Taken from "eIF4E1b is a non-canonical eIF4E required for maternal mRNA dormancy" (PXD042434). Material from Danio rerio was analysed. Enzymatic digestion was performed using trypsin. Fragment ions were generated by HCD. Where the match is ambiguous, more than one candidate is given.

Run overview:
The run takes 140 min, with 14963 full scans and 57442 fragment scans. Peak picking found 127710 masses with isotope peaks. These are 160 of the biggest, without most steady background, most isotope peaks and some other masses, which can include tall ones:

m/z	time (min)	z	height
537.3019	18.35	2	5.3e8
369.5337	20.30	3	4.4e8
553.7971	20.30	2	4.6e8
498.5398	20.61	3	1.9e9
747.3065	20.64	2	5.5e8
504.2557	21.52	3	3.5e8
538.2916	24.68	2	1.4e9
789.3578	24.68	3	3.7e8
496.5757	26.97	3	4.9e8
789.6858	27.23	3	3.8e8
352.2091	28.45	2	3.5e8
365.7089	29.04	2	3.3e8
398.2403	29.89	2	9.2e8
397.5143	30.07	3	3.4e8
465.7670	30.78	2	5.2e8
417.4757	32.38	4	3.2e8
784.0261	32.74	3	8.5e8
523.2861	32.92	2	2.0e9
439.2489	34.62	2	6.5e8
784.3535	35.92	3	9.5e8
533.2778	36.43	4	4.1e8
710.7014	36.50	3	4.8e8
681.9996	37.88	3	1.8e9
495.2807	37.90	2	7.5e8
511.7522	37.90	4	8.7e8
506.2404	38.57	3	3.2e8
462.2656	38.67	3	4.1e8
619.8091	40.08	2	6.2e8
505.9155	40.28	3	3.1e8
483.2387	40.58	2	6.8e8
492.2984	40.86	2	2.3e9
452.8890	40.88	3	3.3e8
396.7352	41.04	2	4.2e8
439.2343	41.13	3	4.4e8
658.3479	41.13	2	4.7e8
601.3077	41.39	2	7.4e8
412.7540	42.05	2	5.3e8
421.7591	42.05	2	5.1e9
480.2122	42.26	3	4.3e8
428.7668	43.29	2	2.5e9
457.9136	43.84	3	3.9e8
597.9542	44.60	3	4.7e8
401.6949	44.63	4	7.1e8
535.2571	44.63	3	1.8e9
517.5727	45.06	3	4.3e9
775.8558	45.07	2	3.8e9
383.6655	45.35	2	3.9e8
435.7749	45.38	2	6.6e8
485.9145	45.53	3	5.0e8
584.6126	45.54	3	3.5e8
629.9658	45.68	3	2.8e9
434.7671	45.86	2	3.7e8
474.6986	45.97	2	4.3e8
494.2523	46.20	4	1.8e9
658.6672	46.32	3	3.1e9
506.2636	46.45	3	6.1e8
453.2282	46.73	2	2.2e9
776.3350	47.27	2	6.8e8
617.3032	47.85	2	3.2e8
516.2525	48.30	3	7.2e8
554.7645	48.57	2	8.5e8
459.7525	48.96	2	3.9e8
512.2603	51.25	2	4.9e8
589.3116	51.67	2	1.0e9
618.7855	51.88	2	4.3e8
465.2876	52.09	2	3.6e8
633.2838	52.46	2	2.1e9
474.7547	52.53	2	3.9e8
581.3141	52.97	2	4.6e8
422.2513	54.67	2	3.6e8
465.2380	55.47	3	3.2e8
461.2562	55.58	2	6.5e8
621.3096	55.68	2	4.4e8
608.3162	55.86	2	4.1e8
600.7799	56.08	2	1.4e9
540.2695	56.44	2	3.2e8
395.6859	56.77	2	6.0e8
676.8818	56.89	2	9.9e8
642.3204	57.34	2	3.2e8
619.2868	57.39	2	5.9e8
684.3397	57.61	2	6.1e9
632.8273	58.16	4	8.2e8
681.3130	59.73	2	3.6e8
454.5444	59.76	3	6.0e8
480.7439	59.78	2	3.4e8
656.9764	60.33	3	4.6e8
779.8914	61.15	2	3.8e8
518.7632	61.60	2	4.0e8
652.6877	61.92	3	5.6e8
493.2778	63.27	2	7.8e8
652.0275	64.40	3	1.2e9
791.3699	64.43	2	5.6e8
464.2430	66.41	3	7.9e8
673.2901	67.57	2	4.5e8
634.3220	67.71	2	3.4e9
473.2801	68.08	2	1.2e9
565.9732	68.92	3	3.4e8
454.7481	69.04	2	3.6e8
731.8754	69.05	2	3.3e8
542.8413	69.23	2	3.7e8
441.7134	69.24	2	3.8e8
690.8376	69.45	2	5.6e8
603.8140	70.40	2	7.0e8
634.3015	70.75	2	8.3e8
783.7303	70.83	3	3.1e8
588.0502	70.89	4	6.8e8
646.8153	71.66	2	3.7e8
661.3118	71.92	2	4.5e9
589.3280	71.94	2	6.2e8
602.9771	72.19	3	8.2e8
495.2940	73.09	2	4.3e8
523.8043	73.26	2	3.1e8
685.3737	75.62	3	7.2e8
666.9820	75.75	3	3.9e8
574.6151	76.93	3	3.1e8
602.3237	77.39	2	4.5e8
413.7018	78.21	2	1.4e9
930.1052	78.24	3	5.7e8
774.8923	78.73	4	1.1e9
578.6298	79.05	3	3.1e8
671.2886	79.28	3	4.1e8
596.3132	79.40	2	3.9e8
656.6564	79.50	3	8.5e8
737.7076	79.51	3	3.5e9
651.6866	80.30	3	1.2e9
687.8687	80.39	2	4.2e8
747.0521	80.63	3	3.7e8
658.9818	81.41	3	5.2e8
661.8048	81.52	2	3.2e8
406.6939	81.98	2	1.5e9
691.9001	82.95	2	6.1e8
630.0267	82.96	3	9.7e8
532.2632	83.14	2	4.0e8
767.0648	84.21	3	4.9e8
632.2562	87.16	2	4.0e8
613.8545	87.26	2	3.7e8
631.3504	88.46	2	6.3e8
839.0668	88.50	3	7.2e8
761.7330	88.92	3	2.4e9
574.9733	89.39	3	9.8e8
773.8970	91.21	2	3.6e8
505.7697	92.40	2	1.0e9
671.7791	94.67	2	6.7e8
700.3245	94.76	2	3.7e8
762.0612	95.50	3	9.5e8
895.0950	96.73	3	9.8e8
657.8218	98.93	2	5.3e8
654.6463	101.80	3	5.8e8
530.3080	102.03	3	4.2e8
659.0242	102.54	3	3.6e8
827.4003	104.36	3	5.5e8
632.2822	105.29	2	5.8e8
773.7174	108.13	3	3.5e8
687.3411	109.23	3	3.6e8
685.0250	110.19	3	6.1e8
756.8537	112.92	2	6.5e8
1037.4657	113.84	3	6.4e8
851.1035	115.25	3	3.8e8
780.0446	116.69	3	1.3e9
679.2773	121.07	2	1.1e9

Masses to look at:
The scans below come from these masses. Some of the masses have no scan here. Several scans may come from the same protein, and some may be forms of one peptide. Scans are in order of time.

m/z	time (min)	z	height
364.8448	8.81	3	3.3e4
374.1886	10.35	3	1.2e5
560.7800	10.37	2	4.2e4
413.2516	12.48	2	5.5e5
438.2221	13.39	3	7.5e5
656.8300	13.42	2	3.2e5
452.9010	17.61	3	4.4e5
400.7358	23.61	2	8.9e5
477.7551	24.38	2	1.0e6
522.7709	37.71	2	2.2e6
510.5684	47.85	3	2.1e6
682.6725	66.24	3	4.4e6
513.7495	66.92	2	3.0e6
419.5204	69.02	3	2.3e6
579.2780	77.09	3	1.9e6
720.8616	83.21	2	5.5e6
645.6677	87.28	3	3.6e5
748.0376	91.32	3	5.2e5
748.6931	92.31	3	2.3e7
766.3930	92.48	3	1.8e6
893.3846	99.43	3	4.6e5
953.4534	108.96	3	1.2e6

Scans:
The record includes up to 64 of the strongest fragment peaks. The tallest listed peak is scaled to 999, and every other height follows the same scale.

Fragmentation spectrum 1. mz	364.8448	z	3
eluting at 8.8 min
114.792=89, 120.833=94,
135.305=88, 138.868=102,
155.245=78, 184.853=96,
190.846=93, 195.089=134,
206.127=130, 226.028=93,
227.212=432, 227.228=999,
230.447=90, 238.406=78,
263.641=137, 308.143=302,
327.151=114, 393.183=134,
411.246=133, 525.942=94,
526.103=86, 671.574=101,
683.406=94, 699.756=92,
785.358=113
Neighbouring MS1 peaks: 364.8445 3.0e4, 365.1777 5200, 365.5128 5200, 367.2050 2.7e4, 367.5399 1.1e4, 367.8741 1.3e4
Leading candidate: LGHGSDDHVR
Est. probability: 90%
Other candidates: none found
Assignments: y_3²⁺ = 206.127; y_4²⁺ = 263.641; y_8³⁺ = 308.143; y_9³⁺ = 327.151; y_7²⁺ = 393.183; y_3 = 411.246; y_7 = 785.358

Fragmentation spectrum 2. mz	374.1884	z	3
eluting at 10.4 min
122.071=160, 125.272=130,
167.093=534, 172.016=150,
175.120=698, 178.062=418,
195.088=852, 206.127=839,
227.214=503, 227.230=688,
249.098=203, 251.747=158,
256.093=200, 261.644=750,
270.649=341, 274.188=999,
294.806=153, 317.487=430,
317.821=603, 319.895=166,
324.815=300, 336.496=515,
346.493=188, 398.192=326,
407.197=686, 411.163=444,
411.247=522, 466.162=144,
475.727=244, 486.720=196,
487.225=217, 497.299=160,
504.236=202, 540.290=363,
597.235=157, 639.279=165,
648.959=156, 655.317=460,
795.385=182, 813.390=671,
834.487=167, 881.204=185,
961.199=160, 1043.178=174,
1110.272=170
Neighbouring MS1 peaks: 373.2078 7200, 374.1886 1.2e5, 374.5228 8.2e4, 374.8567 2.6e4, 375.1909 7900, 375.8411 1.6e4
Leading candidate: LGHGTDEHVR
Est. probability: 99%
Other candidates: none found
Assignments: internal GH-CO = 167.093; y_1 = 175.120; internal GH = 195.088; y_3²⁺ = 206.127; y_4-H2O²⁺ = 261.644; y_4²⁺ = 270.649; y_2 = 274.188; y_8³⁺ = 317.487; y_9³⁺ = 336.496; y_7-H2O²⁺ = 398.192; y_7²⁺ = 407.197; internal HGTD = 411.163; y_3 = 411.247; y_8²⁺ = 475.727; y_9²⁺ = 504.236; y_4 = 540.290; y_5 = 655.317; y_7 = 813.390

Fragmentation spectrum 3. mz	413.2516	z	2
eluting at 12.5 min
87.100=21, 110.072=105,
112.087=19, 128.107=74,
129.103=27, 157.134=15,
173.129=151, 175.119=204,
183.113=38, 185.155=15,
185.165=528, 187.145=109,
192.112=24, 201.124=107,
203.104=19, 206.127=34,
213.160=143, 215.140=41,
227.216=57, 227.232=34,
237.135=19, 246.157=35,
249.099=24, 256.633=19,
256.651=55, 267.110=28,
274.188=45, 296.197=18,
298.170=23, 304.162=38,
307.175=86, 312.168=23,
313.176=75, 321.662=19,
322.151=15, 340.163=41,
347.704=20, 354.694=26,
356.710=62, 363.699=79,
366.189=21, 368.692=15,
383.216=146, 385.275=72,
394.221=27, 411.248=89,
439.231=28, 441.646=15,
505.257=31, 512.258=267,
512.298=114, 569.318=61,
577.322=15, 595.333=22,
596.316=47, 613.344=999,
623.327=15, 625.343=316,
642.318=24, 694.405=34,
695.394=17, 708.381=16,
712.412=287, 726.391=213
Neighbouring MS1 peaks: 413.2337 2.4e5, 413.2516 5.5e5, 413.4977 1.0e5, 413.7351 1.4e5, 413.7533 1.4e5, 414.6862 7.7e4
Leading candidate: IVTTHVR
Est. probability: 99%
Other candidates: none found
Assignments: H immonium = 110.072; R-NH3 immonium = 112.087; internal VT-CO = 173.129; y_1 = 175.119; internal VT-H2O = 183.113; a_2 = 185.165; internal VT = 201.124; internal TT = 203.104; b_2 = 213.160; internal HV = 237.135; y_4²⁺ = 256.651; y_2 = 274.188; b_3-H2O = 296.197; y_5-H2O²⁺ = 298.170; y_5²⁺ = 307.175; internal TTH-H2O = 322.151; internal TTH = 340.163; y_6-H2O²⁺ = 347.704; y_6²⁺ = 356.710; y_3-NH3 = 394.221; y_3 = 411.248; internal VTTH = 439.231; y_4 = 512.298; y_5-H2O = 595.333; y_5-NH3 = 596.316; y_5 = 613.344; y_6-H2O = 694.405; y_6 = 712.412

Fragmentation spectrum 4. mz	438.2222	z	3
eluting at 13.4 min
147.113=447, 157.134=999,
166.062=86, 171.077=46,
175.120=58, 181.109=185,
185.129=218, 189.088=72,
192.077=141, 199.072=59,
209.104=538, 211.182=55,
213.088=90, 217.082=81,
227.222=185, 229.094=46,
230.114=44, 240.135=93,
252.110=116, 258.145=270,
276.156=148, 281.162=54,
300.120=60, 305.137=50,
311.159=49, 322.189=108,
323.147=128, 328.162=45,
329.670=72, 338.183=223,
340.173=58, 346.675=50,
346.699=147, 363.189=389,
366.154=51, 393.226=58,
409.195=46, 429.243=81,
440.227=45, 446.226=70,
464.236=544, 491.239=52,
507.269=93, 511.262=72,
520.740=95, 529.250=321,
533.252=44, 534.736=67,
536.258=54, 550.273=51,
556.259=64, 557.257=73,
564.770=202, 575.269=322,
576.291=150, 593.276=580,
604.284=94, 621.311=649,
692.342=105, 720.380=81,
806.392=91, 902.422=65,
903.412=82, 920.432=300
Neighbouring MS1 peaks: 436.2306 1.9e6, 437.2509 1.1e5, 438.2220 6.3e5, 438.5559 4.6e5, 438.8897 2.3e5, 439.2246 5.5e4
Leading candidate: ALAHNNVETSEK
Est. probability: 99%
Other candidates: none found
Assignments: y_1 = 147.113; a_2 = 157.134; internal TS-H2O = 171.077; internal AH-CO = 181.109; b_2 = 185.129; internal TS = 189.088; internal SE-H2O = 199.072; internal AH = 209.104; internal SE = 217.082; internal NN = 229.094; internal HN = 252.110; y_2-H2O = 258.145; y_2 = 276.156; b_6²⁺ = 311.159; internal LAH = 322.189; internal AHN = 323.147; internal NNV = 328.162; y_6²⁺ = 346.675; y_3 = 363.189; internal HNN = 366.154; b_4 = 393.226; y_4-H2O = 446.226; y_4 = 464.236; b_5 = 507.269; y_9-NH3²⁺ = 520.740; y_9²⁺ = 529.250; y_10-NH3²⁺ = 556.259; y_10²⁺ = 564.770; y_5-H2O = 575.269; y_5 = 593.276; b_6-NH3 = 604.284; b_6 = 621.311; y_6 = 692.342; b_7 = 720.380; y_7 = 806.392; y_8-H2O = 902.422; y_8-NH3 = 903.412; y_8 = 920.432

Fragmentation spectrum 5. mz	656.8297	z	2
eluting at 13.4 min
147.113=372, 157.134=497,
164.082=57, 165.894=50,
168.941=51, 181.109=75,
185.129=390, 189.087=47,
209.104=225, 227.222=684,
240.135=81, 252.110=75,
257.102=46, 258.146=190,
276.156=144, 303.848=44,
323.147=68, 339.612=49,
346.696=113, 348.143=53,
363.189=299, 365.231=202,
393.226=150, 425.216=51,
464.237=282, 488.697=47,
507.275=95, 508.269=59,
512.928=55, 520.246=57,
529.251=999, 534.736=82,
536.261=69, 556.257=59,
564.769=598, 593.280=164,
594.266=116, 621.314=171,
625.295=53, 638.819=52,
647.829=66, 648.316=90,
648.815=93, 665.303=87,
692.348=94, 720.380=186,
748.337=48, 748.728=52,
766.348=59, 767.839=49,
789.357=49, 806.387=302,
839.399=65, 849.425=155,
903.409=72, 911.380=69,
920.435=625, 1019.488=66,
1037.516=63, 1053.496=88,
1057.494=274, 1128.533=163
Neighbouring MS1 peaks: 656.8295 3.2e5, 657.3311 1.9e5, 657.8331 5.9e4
Same neutral mass as scan 4, at another charge and at about the same time. Recurring here: that scan's y_3, y_4, y_5, y_6, y_7, y_8, y_9²⁺ and y_10²⁺.
Leading candidate: ALAHNNVETSEK
Est. probability: 99%
Other candidates: none found
Assignments: y_1 = 147.113; a_2 = 157.134; internal AH-CO = 181.109; b_2 = 185.129; internal TS = 189.087; internal AH = 209.104; internal HN = 252.110; y_2-H2O = 258.146; y_2 = 276.156; internal AHN = 323.147; y_3 = 363.189; a_4 = 365.231; b_4 = 393.226; b_8²⁺ = 425.216; y_4 = 464.237; y_9-H2O²⁺ = 520.246; y_9²⁺ = 529.251; y_10-NH3²⁺ = 556.257; y_10²⁺ = 564.769; y_5 = 593.280; b_6 = 621.314; precursor-H2O²⁺ = 647.829; precursor-NH3²⁺ = 648.316; precursor-NH3²⁺ isotope = 648.815; y_6 = 692.348; b_7 = 720.380; y_7 = 806.387; b_8 = 849.425; y_8-NH3 = 903.409; y_8 = 920.435; b_10-H2O = 1019.488; y_9 = 1057.494; y_10 = 1128.533

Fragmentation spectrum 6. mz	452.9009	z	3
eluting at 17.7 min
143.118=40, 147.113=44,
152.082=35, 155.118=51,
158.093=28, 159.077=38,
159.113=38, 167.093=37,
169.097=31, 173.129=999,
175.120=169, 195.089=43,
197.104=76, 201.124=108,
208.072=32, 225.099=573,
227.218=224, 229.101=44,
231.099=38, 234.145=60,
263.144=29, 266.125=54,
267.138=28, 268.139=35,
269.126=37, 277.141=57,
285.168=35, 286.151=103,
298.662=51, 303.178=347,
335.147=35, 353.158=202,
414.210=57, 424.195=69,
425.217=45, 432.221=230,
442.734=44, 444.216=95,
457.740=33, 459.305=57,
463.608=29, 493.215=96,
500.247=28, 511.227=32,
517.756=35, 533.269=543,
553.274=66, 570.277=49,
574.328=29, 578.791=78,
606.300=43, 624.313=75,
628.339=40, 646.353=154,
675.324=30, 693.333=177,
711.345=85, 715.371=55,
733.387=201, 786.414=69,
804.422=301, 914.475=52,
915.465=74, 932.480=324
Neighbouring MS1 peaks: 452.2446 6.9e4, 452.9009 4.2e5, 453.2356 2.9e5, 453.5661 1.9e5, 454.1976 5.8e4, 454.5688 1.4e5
Leading candidate: TVSHQASLTEQR
Est. probability: 99%
Other candidates: none found
Assignments: y_1-NH3 = 158.093; internal AS = 159.077; a_2 = 173.129; y_1 = 175.120; internal SH-CO = 197.104; b_2 = 201.124; internal SH = 225.099; internal TE = 231.099; internal HQ = 266.125; y_4²⁺ = 267.138; b_5²⁺ = 277.141; y_2-H2O = 285.168; y_2-NH3 = 286.151; y_2 = 303.178; internal SHQ-H2O = 335.147; internal SHQ = 353.158; y_3-H2O = 414.210; internal SHQA = 424.195; b_4 = 425.217; y_3 = 432.221; y_8-H2O²⁺ = 457.740; y_4 = 533.269; b_5 = 553.274; y_10-NH3²⁺ = 570.277; y_10²⁺ = 578.791; b_6-H2O = 606.300; b_6 = 624.313; y_5-H2O = 628.339; y_5 = 646.353; b_7-H2O = 693.333; b_7 = 711.345; y_6-H2O = 715.371; y_6 = 733.387; y_7-H2O = 786.414; y_7 = 804.422; y_8-H2O = 914.475; y_8 = 932.480

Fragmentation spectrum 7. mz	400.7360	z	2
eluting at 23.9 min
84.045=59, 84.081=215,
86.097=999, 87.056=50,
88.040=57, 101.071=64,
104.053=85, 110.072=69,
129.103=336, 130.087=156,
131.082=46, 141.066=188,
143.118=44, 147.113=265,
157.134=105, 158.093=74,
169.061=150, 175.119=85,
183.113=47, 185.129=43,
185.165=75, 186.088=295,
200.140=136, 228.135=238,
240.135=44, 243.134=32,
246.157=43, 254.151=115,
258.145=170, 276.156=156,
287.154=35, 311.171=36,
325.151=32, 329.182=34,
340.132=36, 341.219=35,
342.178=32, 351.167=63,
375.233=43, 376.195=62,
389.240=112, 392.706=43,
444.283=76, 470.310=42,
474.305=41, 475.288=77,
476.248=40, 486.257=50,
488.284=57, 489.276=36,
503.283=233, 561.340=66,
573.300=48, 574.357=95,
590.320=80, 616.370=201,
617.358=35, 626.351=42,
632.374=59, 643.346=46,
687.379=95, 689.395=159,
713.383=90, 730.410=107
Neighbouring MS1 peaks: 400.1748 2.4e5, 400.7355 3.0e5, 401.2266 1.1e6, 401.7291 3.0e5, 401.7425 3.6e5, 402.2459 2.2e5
Leading candidate: IAQIEAR
Est. probability: 85%
Other candidates: none of these (15%)
Assignments: E-H2O immonium = 84.045; L/I immonium = 86.097; Q immonium = 101.071; a_2 = 157.134; y_1-NH3 = 158.093; y_1 = 175.119; b_2 = 185.129; y_2 = 246.157; y_4 = 488.284; b_6 = 626.351; y_6 = 687.379

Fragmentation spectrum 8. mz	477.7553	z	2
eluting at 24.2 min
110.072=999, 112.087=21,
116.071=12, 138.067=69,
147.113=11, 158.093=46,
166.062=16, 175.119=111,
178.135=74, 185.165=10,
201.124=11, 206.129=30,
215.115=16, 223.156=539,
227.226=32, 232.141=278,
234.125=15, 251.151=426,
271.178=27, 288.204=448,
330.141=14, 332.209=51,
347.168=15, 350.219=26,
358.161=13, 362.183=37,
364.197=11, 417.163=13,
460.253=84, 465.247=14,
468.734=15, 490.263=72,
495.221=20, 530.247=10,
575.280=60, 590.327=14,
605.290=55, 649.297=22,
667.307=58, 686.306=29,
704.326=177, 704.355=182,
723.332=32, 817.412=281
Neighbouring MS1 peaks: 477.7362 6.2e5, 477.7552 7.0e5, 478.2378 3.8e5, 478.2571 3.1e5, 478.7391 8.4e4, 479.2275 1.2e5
Leading candidate: HLVDSDIR
Est. probability: 99%
Other candidates: none found
Assignments: H immonium = 110.072; R-NH3 immonium = 112.087; y_1-NH3 = 158.093; y_1 = 175.119; a_2 = 223.156; b_2 = 251.151; y_2-NH3 = 271.178; y_2 = 288.204; b_3-H2O = 332.209; b_3 = 350.219; internal VDSD = 417.163; b_4 = 465.247; y_4 = 490.263; y_5 = 605.290; b_6-H2O = 649.297; b_6 = 667.307; y_6 = 704.355

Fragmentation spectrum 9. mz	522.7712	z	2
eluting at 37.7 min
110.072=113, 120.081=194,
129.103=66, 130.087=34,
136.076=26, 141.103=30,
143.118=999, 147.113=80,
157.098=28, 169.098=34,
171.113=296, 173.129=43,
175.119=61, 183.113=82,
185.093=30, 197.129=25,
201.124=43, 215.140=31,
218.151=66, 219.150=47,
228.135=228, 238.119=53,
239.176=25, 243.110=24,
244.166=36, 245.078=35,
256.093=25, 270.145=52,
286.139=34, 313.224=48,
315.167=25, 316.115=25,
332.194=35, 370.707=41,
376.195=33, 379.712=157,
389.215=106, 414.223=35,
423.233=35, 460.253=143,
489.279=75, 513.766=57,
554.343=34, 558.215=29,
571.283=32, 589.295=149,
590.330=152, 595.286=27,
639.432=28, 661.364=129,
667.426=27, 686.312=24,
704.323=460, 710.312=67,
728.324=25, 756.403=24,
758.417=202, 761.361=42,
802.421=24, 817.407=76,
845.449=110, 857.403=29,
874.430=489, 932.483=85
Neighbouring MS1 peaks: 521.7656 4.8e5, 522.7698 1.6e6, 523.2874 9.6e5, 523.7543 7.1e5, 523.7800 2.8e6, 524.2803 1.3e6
Leading candidate: GLGLDEAGNAK
Est. probability: 99%
Other candidates: none found
Assignments: y_1-H2O = 129.103; y_1-NH3 = 130.087; a_2 = 143.118; y_1 = 147.113; b_2 = 171.113; y_2-NH3 = 201.124; y_2 = 218.151; b_3 = 228.135; internal AGN = 243.110; internal DE = 245.078; internal GLD = 286.139; y_3-NH3 = 315.167; internal DEA = 316.115; y_3 = 332.194; y_4 = 389.215; y_5 = 460.253; precursor-H2O²⁺ = 513.766; y_6-H2O = 571.283; y_6 = 589.295; y_7-H2O = 686.312; y_7 = 704.323; y_8 = 817.407; y_9-NH3 = 857.403; y_9 = 874.430

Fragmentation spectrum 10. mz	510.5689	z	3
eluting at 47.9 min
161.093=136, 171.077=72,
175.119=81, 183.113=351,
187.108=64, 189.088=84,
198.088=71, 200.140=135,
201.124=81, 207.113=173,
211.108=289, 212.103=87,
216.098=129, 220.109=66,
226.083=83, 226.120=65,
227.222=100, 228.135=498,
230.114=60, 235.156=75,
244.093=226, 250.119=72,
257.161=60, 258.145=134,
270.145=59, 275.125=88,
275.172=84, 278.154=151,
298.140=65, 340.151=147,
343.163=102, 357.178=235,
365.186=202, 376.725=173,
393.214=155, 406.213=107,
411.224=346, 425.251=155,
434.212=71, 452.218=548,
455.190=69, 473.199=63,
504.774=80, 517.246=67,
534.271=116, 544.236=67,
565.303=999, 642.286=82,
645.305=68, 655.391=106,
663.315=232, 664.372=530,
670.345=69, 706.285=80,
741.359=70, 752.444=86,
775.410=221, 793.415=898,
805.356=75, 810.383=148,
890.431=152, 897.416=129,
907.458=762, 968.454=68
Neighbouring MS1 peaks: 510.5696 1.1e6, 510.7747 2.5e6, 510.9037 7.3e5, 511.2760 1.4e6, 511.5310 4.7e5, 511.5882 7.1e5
Leading candidate: none found
Seems to contain ions of: LNEVLSSMK, 2+, precursor 510.77. Ions: b_2 = 228.135; y_2 = 278.154; b_3 = 357.178; y_3 = 365.186; y_4 = 452.218; y_5 = 565.303; y_6 = 664.372; y_7 = 793.415; y_8 = 907.458

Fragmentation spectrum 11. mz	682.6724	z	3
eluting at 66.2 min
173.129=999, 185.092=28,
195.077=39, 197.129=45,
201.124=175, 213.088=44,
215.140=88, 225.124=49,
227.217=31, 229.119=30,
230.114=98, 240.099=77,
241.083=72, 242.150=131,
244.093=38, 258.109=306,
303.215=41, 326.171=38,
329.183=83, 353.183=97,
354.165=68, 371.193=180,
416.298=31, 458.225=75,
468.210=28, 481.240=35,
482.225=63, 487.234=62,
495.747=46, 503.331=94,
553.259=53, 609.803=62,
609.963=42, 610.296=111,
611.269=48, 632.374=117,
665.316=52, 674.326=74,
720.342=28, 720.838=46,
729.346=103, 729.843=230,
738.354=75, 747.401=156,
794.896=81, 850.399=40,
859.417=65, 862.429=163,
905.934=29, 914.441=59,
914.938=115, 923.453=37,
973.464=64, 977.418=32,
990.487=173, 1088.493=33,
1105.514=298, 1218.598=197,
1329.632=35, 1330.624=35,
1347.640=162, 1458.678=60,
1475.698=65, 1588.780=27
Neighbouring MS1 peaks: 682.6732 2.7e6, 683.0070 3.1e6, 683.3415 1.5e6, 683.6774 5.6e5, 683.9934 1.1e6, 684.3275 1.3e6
Leading candidate: SLQEIQELDQDDESLRK
Est. probability: 99%
Other candidates: none found
Assignments: a_2 = 173.129; b_2 = 201.124; internal LD = 229.119; internal QE-CO = 230.114; internal QE-H2O = 240.099; internal LQ = 242.150; internal DQ = 244.093; internal QE = 258.109; y_2 = 303.215; b_3 = 329.183; internal LQE-H2O = 353.183; internal LQE = 371.193; y_3 = 416.298; b_4 = 458.225; y_8-NH3²⁺ = 487.234; y_8²⁺ = 495.747; y_4 = 503.331; y_9²⁺ = 553.259; y_10²⁺ = 609.803; y_5 = 632.374; y_11-H2O²⁺ = 665.316; y_11²⁺ = 674.326; y_12-H2O²⁺ = 729.346; y_12-NH3²⁺ = 729.843; y_12²⁺ = 738.354; y_6 = 747.401; y_13²⁺ = 794.896; y_14²⁺ = 859.417; y_7 = 862.429; y_15-H2O²⁺ = 914.441; y_15-NH3²⁺ = 914.938; y_15²⁺ = 923.453; y_8-NH3 = 973.464; y_8 = 990.487; y_9-NH3 = 1088.493; y_9 = 1105.514; y_10 = 1218.598; y_11-H2O = 1329.632; y_11-NH3 = 1330.624; y_11 = 1347.640; y_12-NH3 = 1458.678; y_12 = 1475.698; y_13 = 1588.780

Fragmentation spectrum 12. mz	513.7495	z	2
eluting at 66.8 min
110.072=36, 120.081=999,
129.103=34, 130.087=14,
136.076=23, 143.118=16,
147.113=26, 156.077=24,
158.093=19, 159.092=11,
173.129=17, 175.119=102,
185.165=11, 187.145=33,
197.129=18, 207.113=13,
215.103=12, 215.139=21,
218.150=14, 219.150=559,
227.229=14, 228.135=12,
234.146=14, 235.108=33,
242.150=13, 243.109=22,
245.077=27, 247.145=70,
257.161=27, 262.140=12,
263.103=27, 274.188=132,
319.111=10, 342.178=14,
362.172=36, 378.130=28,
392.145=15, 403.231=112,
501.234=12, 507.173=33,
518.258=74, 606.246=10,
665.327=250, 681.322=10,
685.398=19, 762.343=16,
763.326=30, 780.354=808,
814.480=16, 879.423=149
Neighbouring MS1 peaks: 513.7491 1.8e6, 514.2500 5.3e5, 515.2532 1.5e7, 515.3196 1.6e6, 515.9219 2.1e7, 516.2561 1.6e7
Leading candidate: FVDFDEVR
Est. probability: 99%
Other candidates: none found
Assignments: F immonium = 120.081; y_1-NH3 = 158.093; y_1 = 175.119; internal VD = 215.103; a_2 = 219.150; internal DF-CO = 235.108; internal DE = 245.077; b_2 = 247.145; y_2-NH3 = 257.161; internal DF = 263.103; y_2 = 274.188; b_3 = 362.172; internal DFD = 378.130; internal FDE = 392.145; y_3 = 403.231; y_4-NH3 = 501.234; internal DFDE = 507.173; y_4 = 518.258; y_5 = 665.327; y_6-H2O = 762.343; y_6-NH3 = 763.326; y_6 = 780.354; y_7 = 879.423

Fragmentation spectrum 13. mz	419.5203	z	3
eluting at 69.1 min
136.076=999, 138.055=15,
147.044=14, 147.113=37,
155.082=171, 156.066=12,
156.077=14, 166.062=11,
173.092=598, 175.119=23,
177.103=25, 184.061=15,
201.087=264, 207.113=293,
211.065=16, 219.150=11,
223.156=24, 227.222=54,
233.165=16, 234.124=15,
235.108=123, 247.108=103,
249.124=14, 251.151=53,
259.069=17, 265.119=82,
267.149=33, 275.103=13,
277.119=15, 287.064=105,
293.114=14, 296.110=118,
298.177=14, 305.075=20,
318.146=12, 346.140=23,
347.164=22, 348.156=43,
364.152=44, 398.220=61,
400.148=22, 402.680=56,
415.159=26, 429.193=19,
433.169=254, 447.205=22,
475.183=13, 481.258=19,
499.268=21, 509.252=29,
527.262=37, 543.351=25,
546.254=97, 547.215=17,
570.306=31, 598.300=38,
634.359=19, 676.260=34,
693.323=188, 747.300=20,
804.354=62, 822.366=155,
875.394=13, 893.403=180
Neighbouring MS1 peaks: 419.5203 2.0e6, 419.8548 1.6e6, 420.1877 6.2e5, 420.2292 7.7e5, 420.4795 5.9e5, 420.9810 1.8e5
Leading candidate: AEYAEFLHC[+45.9877]K
Est. probability: 90%
Other candidates: none found
Assignments: Y immonium = 136.076; y_1 = 147.113; a_2 = 173.092; b_2 = 201.087; internal YA-CO = 207.113; internal LH-CO = 223.156; internal YA = 235.108; internal EF-CO = 249.124; internal LH = 251.151; internal HC[+45.9877]-CO = 259.069; y_4-NH3²⁺ = 265.119; internal EY-H2O = 275.103; internal EF = 277.119; internal HC[+45.9877] = 287.064; internal EY = 293.114; y_2 = 296.110; b_3-H2O = 346.140; y_5²⁺ = 347.164; internal AEF = 348.156; b_3 = 364.152; internal FLH = 398.220; internal LHC[+45.9877] = 400.148; y_6-H2O²⁺ = 402.680; y_3-H2O = 415.159; y_3 = 433.169; y_7²⁺ = 447.205; internal EFLH = 527.262; y_4 = 546.254; internal FLHC[+45.9877] = 547.215; y_5 = 693.323; y_6-H2O = 804.354; y_6 = 822.366; y_7-H2O = 875.394; y_7 = 893.403

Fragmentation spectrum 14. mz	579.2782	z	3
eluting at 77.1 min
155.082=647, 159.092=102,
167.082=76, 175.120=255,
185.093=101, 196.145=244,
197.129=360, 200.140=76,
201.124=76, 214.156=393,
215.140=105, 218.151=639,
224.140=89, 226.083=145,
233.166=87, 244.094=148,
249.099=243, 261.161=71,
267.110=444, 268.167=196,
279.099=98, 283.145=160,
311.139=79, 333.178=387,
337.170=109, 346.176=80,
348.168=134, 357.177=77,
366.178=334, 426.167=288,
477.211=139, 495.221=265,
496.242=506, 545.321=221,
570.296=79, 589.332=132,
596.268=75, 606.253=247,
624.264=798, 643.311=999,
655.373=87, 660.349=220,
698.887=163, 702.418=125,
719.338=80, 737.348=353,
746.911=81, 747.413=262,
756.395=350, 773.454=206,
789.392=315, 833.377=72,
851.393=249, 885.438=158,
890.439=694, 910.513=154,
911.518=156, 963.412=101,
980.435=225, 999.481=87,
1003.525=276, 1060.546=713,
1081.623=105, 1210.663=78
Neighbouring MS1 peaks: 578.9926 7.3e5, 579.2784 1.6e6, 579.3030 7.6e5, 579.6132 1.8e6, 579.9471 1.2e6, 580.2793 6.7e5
Leading candidate: EHVEEINELFYDAK
Est. probability: 99%
Other candidates: none found
Assignments: y_2-H2O = 200.140; y_2-NH3 = 201.124; y_2 = 218.151; internal NE-H2O = 226.083; internal LF-CO = 233.166; internal NE = 244.094; b_2-H2O = 249.099; internal LF = 261.161; b_2 = 267.110; internal YD = 279.099; internal FY-CO = 283.145; internal FY = 311.139; y_3 = 333.178; b_3-H2O = 348.168; internal EIN = 357.177; b_3 = 366.178; internal FYD = 426.167; b_4-H2O = 477.211; b_4 = 495.221; y_4 = 496.242; a_5 = 596.268; b_5-H2O = 606.253; b_5 = 624.264; y_5 = 643.311; b_6-H2O = 719.338; b_6 = 737.348; y_6 = 756.395; b_7-H2O = 833.377; b_7 = 851.393; y_7 = 885.438; b_8-NH3 = 963.412; b_8 = 980.435; y_8 = 999.481
Looks chimeric with: QLPSVEGLHAIVVTDR, 3+, precursor 578.66. Ions: y_1 = 175.120; y_5 = 589.332; y_6 = 702.418; y_7 = 773.454; y_8 = 910.513

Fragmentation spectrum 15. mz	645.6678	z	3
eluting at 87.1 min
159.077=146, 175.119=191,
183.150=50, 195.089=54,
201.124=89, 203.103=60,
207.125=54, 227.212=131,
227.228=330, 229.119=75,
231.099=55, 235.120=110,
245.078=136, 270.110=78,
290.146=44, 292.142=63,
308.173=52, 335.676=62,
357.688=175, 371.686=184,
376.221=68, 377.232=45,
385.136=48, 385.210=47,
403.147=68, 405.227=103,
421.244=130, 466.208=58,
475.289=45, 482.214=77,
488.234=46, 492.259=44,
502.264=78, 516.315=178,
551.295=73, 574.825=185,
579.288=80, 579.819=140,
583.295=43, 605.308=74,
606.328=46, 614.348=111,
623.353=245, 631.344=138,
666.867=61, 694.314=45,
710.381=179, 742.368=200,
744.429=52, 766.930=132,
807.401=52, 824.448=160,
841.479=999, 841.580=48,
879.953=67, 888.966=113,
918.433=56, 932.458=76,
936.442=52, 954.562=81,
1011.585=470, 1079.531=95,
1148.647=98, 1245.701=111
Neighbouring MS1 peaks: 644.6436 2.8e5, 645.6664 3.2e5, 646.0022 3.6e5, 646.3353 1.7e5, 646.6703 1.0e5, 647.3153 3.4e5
Leading candidate: GTEDISSPHGIPLDLLDR
Est. probability: 99%
Other candidates: none found
Assignments: b_2 = 159.077; y_1 = 175.119; internal HG = 195.089; internal IS = 201.124; internal TE-CO = 203.103; internal PH-CO = 207.125; internal DI = 229.119; internal TE = 231.099; internal PH = 235.120; internal ED = 245.078; b_3-H2O = 270.110; y_2 = 290.146; internal PHG = 292.142; internal HGI = 308.173; b_4-H2O = 385.136; internal ISSP = 385.210; b_4 = 403.147; internal PHGI = 405.227; y_7²⁺ = 421.244; b_10-H2O²⁺ = 482.214; y_4 = 516.315; y_10²⁺ = 574.825; y_11-H2O²⁺ = 614.348; y_11²⁺ = 623.353; y_5 = 631.344; y_12²⁺ = 666.867; y_13²⁺ = 710.381; y_6 = 744.429; y_14²⁺ = 766.930; y_15²⁺ = 824.448; y_7 = 841.479; y_16-H2O²⁺ = 879.953; y_16²⁺ = 888.966; y_8 = 954.562; y_9 = 1011.585; y_10 = 1148.647; y_11 = 1245.701

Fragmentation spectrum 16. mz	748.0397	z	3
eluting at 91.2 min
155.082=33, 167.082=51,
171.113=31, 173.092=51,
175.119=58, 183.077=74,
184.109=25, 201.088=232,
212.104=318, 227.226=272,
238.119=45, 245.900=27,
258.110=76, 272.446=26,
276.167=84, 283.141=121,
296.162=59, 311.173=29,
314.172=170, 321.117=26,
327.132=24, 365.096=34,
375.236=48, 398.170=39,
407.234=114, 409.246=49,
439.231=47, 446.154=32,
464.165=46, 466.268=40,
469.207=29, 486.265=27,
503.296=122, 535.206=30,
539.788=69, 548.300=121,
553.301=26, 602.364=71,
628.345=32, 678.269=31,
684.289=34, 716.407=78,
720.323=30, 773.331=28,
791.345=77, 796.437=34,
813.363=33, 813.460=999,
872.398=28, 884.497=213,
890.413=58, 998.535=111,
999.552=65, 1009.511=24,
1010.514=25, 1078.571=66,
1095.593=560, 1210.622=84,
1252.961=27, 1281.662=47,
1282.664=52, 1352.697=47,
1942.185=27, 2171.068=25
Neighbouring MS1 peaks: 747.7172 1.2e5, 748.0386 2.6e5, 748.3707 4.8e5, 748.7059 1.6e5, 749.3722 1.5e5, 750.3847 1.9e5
Leading candidate: EALLGSC[+45.9877]AVAADPNAPNVQVTR
Est. probability: 90%
Other candidates: none found
Assignments: internal LG = 171.113; a_2 = 173.092; y_1 = 175.119; b_2-H2O = 183.077; internal PN-CO = 184.109; b_2 = 201.088; internal PN = 212.104; internal AAD = 258.110; y_2 = 276.167; internal PNA = 283.141; b_3-H2O = 296.162; internal PNV = 311.173; b_3 = 314.172; internal DPN = 327.132; internal GSC[+45.9877]A = 365.096; y_3 = 375.236; internal ADPN = 398.170; y_7²⁺ = 407.234; b_4-H2O = 409.246; internal PNVQ = 439.231; b_5-H2O = 466.268; y_4-NH3 = 486.265; y_4 = 503.296; y_10-NH3²⁺ = 539.788; y_10²⁺ = 548.300; b_6-H2O = 553.301; y_5 = 602.364; y_6 = 716.407; b_8-H2O = 773.331; b_8 = 791.345; y_7-NH3 = 796.437; y_7 = 813.460; b_9-H2O = 872.398; y_8 = 884.497; b_9 = 890.413; y_9 = 998.535; y_10-NH3 = 1078.571; y_10 = 1095.593; y_11 = 1210.622; y_12 = 1281.662; y_12 isotope = 1282.664; y_13 = 1352.697

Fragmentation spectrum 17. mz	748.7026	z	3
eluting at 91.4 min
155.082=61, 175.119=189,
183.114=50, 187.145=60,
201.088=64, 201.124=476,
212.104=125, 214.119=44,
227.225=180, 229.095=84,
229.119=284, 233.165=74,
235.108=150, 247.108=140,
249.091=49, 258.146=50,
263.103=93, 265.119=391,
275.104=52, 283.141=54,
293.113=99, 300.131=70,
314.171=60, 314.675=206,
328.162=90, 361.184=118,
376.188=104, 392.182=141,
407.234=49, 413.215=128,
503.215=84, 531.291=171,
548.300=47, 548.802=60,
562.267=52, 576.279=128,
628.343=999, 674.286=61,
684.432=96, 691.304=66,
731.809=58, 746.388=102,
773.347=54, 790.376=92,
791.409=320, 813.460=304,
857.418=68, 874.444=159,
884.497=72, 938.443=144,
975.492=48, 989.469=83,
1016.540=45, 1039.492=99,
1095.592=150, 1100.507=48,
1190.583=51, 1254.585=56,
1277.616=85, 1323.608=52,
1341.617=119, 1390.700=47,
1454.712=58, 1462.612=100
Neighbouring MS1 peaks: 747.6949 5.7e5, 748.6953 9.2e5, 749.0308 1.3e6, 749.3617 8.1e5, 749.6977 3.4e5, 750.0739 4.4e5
Leading candidate: EALLGSC[+45.9877]AVAADPNAPNVQVTR picked at isotope +2
Est. probability: 70%
Other candidates: none of these (30%)
Assignments: y_1 = 175.119; b_2 = 201.088; b_3 = 314.171; y_7²⁺ = 407.234; y_10²⁺ = 548.300; y_10²⁺ isotope = 548.802; y_7 = 813.460; y_8 = 884.497; y_10 = 1095.592

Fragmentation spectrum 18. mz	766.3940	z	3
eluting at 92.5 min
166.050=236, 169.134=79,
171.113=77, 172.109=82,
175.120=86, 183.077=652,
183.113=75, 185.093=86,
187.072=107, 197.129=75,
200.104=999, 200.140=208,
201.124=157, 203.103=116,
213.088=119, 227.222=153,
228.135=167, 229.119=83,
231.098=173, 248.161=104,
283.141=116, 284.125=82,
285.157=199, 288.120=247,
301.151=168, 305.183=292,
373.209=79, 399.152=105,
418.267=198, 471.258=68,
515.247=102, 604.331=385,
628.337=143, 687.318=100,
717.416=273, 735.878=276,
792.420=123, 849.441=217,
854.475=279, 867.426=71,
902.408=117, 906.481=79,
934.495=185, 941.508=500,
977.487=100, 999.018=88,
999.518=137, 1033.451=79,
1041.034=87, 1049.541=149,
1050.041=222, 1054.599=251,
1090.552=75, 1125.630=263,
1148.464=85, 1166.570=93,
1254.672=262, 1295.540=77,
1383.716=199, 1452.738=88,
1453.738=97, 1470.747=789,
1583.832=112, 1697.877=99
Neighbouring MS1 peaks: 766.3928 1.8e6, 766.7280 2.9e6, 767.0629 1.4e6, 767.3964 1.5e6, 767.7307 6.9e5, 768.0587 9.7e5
Leading candidate: AQTEGLNISEEALSHLGEIGTK
Est. probability: 99%
Other candidates: none found
Assignments: internal GL = 171.113; a_2 = 172.109; b_2-NH3 = 183.077; internal EG = 187.072; b_2 = 200.104; internal LN-CO = 200.140; y_4-NH3²⁺ = 201.124; internal TE-CO = 203.103; internal TE-H2O = 213.088; internal LN = 228.135; internal TE = 231.098; y_2 = 248.161; b_3-H2O = 283.141; b_3-NH3 = 284.125; internal GLN = 285.157; internal TEG = 288.120; b_3 = 301.151; y_3 = 305.183; y_4 = 418.267; y_9²⁺ = 471.258; y_6 = 604.331; y_7 = 717.416; y_14²⁺ = 735.878; y_15²⁺ = 792.420; y_16²⁺ = 849.441; y_8 = 854.475; b_17-NH3²⁺ = 867.426; y_18²⁺ = 934.495; y_9 = 941.508; y_19²⁺ = 999.018; y_19²⁺ isotope = 999.518; y_20-NH3²⁺ = 1041.034; y_20²⁺ = 1049.541; y_20²⁺ isotope = 1050.041; y_10 = 1054.599; y_11 = 1125.630; y_12 = 1254.672; y_13 = 1383.716; y_14-H2O = 1452.738; y_14-H2O isotope = 1453.738; y_14 = 1470.747; y_15 = 1583.832; y_16 = 1697.877

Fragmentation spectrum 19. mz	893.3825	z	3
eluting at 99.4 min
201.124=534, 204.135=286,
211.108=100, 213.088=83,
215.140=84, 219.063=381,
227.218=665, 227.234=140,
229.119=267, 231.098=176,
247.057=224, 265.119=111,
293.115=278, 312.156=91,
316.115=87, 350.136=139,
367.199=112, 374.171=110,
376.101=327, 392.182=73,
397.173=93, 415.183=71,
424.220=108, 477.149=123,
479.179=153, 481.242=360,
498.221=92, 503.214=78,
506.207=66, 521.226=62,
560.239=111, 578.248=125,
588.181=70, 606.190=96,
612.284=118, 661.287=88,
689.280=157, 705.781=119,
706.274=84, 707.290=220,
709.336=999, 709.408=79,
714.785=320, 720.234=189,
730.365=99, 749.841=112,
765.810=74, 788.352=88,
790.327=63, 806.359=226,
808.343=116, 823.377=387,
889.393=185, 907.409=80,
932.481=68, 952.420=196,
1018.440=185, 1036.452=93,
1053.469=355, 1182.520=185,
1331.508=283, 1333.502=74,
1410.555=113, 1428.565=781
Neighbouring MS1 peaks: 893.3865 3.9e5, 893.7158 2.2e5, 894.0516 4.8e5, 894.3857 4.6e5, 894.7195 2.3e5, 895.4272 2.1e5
Leading candidate: EVYEGEVTELTPC[+45.9877]ETENPMGGYGK
Est. probability: 90%
Other candidates: none found
Assignments: a_2 = 201.124; y_2 = 204.135; b_2-H2O = 211.108; internal TE-H2O = 213.088; internal LT = 215.140; internal PC[+45.9877]-CO = 219.063; b_2 = 229.119; internal TE = 231.098; internal PC[+45.9877] = 247.057; internal YE-CO = 265.119; internal YE = 293.115; internal EGE = 316.115; internal YEG = 350.136; y_3 = 367.199; b_3-H2O = 374.171; internal PC[+45.9877]E = 376.101; b_3 = 392.182; internal EGEV = 415.183; y_4 = 424.220; internal TPC[+45.9877]E = 477.149; internal YEGE = 479.179; y_5 = 481.242; b_4-H2O = 503.214; internal PMGGY = 506.207; b_4 = 521.226; b_5-H2O = 560.239; b_5 = 578.248; internal PC[+45.9877]ETE = 606.190; y_6 = 612.284; b_6-H2O = 689.280; y_13-H2O²⁺ = 705.781; y_13-NH3²⁺ = 706.274; b_6 = 707.290; y_7 = 709.336; y_13²⁺ = 714.785; internal PC[+45.9877]ETEN = 720.234; b_7-H2O = 788.352; b_7 = 806.359; y_8 = 823.377; b_8-H2O = 889.393; b_8 = 907.409; y_9 = 952.420; b_9-H2O = 1018.440; b_9 = 1036.452; y_10 = 1053.469; y_11 = 1182.520; y_12 = 1331.508; y_13-H2O = 1410.555; y_13 = 1428.565

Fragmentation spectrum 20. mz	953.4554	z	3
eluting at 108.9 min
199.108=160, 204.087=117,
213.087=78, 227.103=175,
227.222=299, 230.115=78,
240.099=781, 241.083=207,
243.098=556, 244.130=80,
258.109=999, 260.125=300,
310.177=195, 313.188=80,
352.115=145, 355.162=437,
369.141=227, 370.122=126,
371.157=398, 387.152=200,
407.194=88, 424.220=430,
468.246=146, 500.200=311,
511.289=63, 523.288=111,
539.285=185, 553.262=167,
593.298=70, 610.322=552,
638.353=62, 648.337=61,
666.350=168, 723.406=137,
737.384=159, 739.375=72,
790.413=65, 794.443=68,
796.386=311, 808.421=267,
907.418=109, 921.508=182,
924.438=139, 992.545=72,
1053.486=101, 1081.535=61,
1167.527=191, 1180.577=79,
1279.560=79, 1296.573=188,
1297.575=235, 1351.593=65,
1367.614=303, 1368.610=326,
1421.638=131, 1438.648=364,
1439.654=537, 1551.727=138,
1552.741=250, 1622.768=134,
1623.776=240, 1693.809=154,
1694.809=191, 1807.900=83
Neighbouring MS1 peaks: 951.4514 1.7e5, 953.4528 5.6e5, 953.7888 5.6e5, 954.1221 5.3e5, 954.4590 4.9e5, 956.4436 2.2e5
Leading candidate: [Acetyl]-AEQEPTPEQLAAIAAENEQGESVNYK
Est. probability: 99%
Other candidates: none found
Assignments: b_2 = 243.098; y_2 = 310.177; internal QLA = 313.188; internal QEP = 355.162; internal EQE-H2O = 369.141; b_3 = 371.157; internal EQE = 387.152; y_3-NH3 = 407.194; y_3 = 424.220; internal PEQL = 468.246; b_4 = 500.200; y_4 = 523.288; internal PEQLA = 539.285; internal PTPEQ = 553.262; y_5-NH3 = 593.298; y_5 = 610.322; internal PTPEQL = 666.350; y_7 = 796.386; y_8-NH3 = 907.418; y_8 = 924.438; y_9 = 1053.486; y_10 = 1167.527; y_11 = 1296.573; y_11 isotope = 1297.575; y_12 = 1367.614; y_12 isotope = 1368.610; y_13 = 1438.648; y_13 isotope = 1439.654; y_14 = 1551.727; y_14 isotope = 1552.741; y_15 = 1622.768; y_15 isotope = 1623.776; y_16 = 1693.809; y_16 isotope = 1694.809

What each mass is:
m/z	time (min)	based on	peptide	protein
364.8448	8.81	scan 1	LGHGSDDHVR	herc2
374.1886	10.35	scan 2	LGHGTDEHVR	herc2
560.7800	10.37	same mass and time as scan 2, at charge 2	LGHGTDEHVR	herc2
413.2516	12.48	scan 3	IVTTHVR	dnm2b
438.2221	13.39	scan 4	ALAHNNVETSEK	rap1gds1
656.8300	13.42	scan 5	ALAHNNVETSEK	rap1gds1
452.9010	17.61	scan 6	TVSHQASLTEQR	rap1gds1
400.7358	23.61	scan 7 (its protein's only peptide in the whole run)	IAQIEAR	mgarpb (rests on one peptide)
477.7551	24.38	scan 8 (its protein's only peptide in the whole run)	HLVDSDIR	gpr108 (rests on one peptide)
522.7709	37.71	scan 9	GLGLDEAGNAK	ruvbl1
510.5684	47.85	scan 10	unknown	-
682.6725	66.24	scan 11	SLQEIQELDQDDESLRK	arhgdia
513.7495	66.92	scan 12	FVDFDEVR	dnm2b
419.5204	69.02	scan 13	AEYAEFLHC[+45.9877]K	dnm2b
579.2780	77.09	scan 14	EHVEEINELFYDAK	ruvbl1
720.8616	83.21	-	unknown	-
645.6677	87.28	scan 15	GTEDISSPHGIPLDLLDR	ruvbl1
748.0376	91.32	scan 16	EALLGSC[+45.9877]AVAADPNAPNVQVTR	arhgdia
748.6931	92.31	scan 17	EALLGSC[+45.9877]AVAADPNAPNVQVTR picked at isotope +2 (uncertain)	arhgdia, if the peptide is right
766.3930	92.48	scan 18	AQTEGLNISEEALSHLGEIGTK	ruvbl1
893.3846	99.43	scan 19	EVYEGEVTELTPC[+45.9877]ETENPMGGYGK	ruvbl1
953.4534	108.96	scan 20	[Acetyl]-AEQEPTPEQLAAIAAENEQGESVNYK	arhgdia

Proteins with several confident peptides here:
- Scans 1 and 2: 2 peptides of E3 ubiquitin-protein ligase HERC2 isoform X1 (herc2, A0AC58JVE2). These scans cover residues 679-688 and 4226-4235 of its 4831 residues.
- Scans 3, 12 and 13: 3 peptides of dynamin GTPase (dnm2b, Q6P122). These scans cover residues 78-87, 91-98 and 459-465 of its 856 residues.
- Scans 4, 5 and 6: 2 peptides of Rap1 GTPase-GDP dissociation stimulator 1 isoform X1 (rap1gds1, A0AC58G1P4). These scans cover residues 33-44 and 591-602 of its 607 residues.
- Scans 9, 14, 15, 18 and 19: 5 peptides of RuvB-like 1 (ruvbl1, Q8AWW7). These scans cover residues 23-33, 129-152, 340-357, 379-400 and 428-441 of its 456 residues.
- Scans 11, 16 and 20: 3 peptides of Rho GDP-dissociation inhibitor 1 (arhgdia, Q802W6). These scans cover residues 2-27, 33-49 and 52-73 of its 203 residues. Scan 17 may belong here too.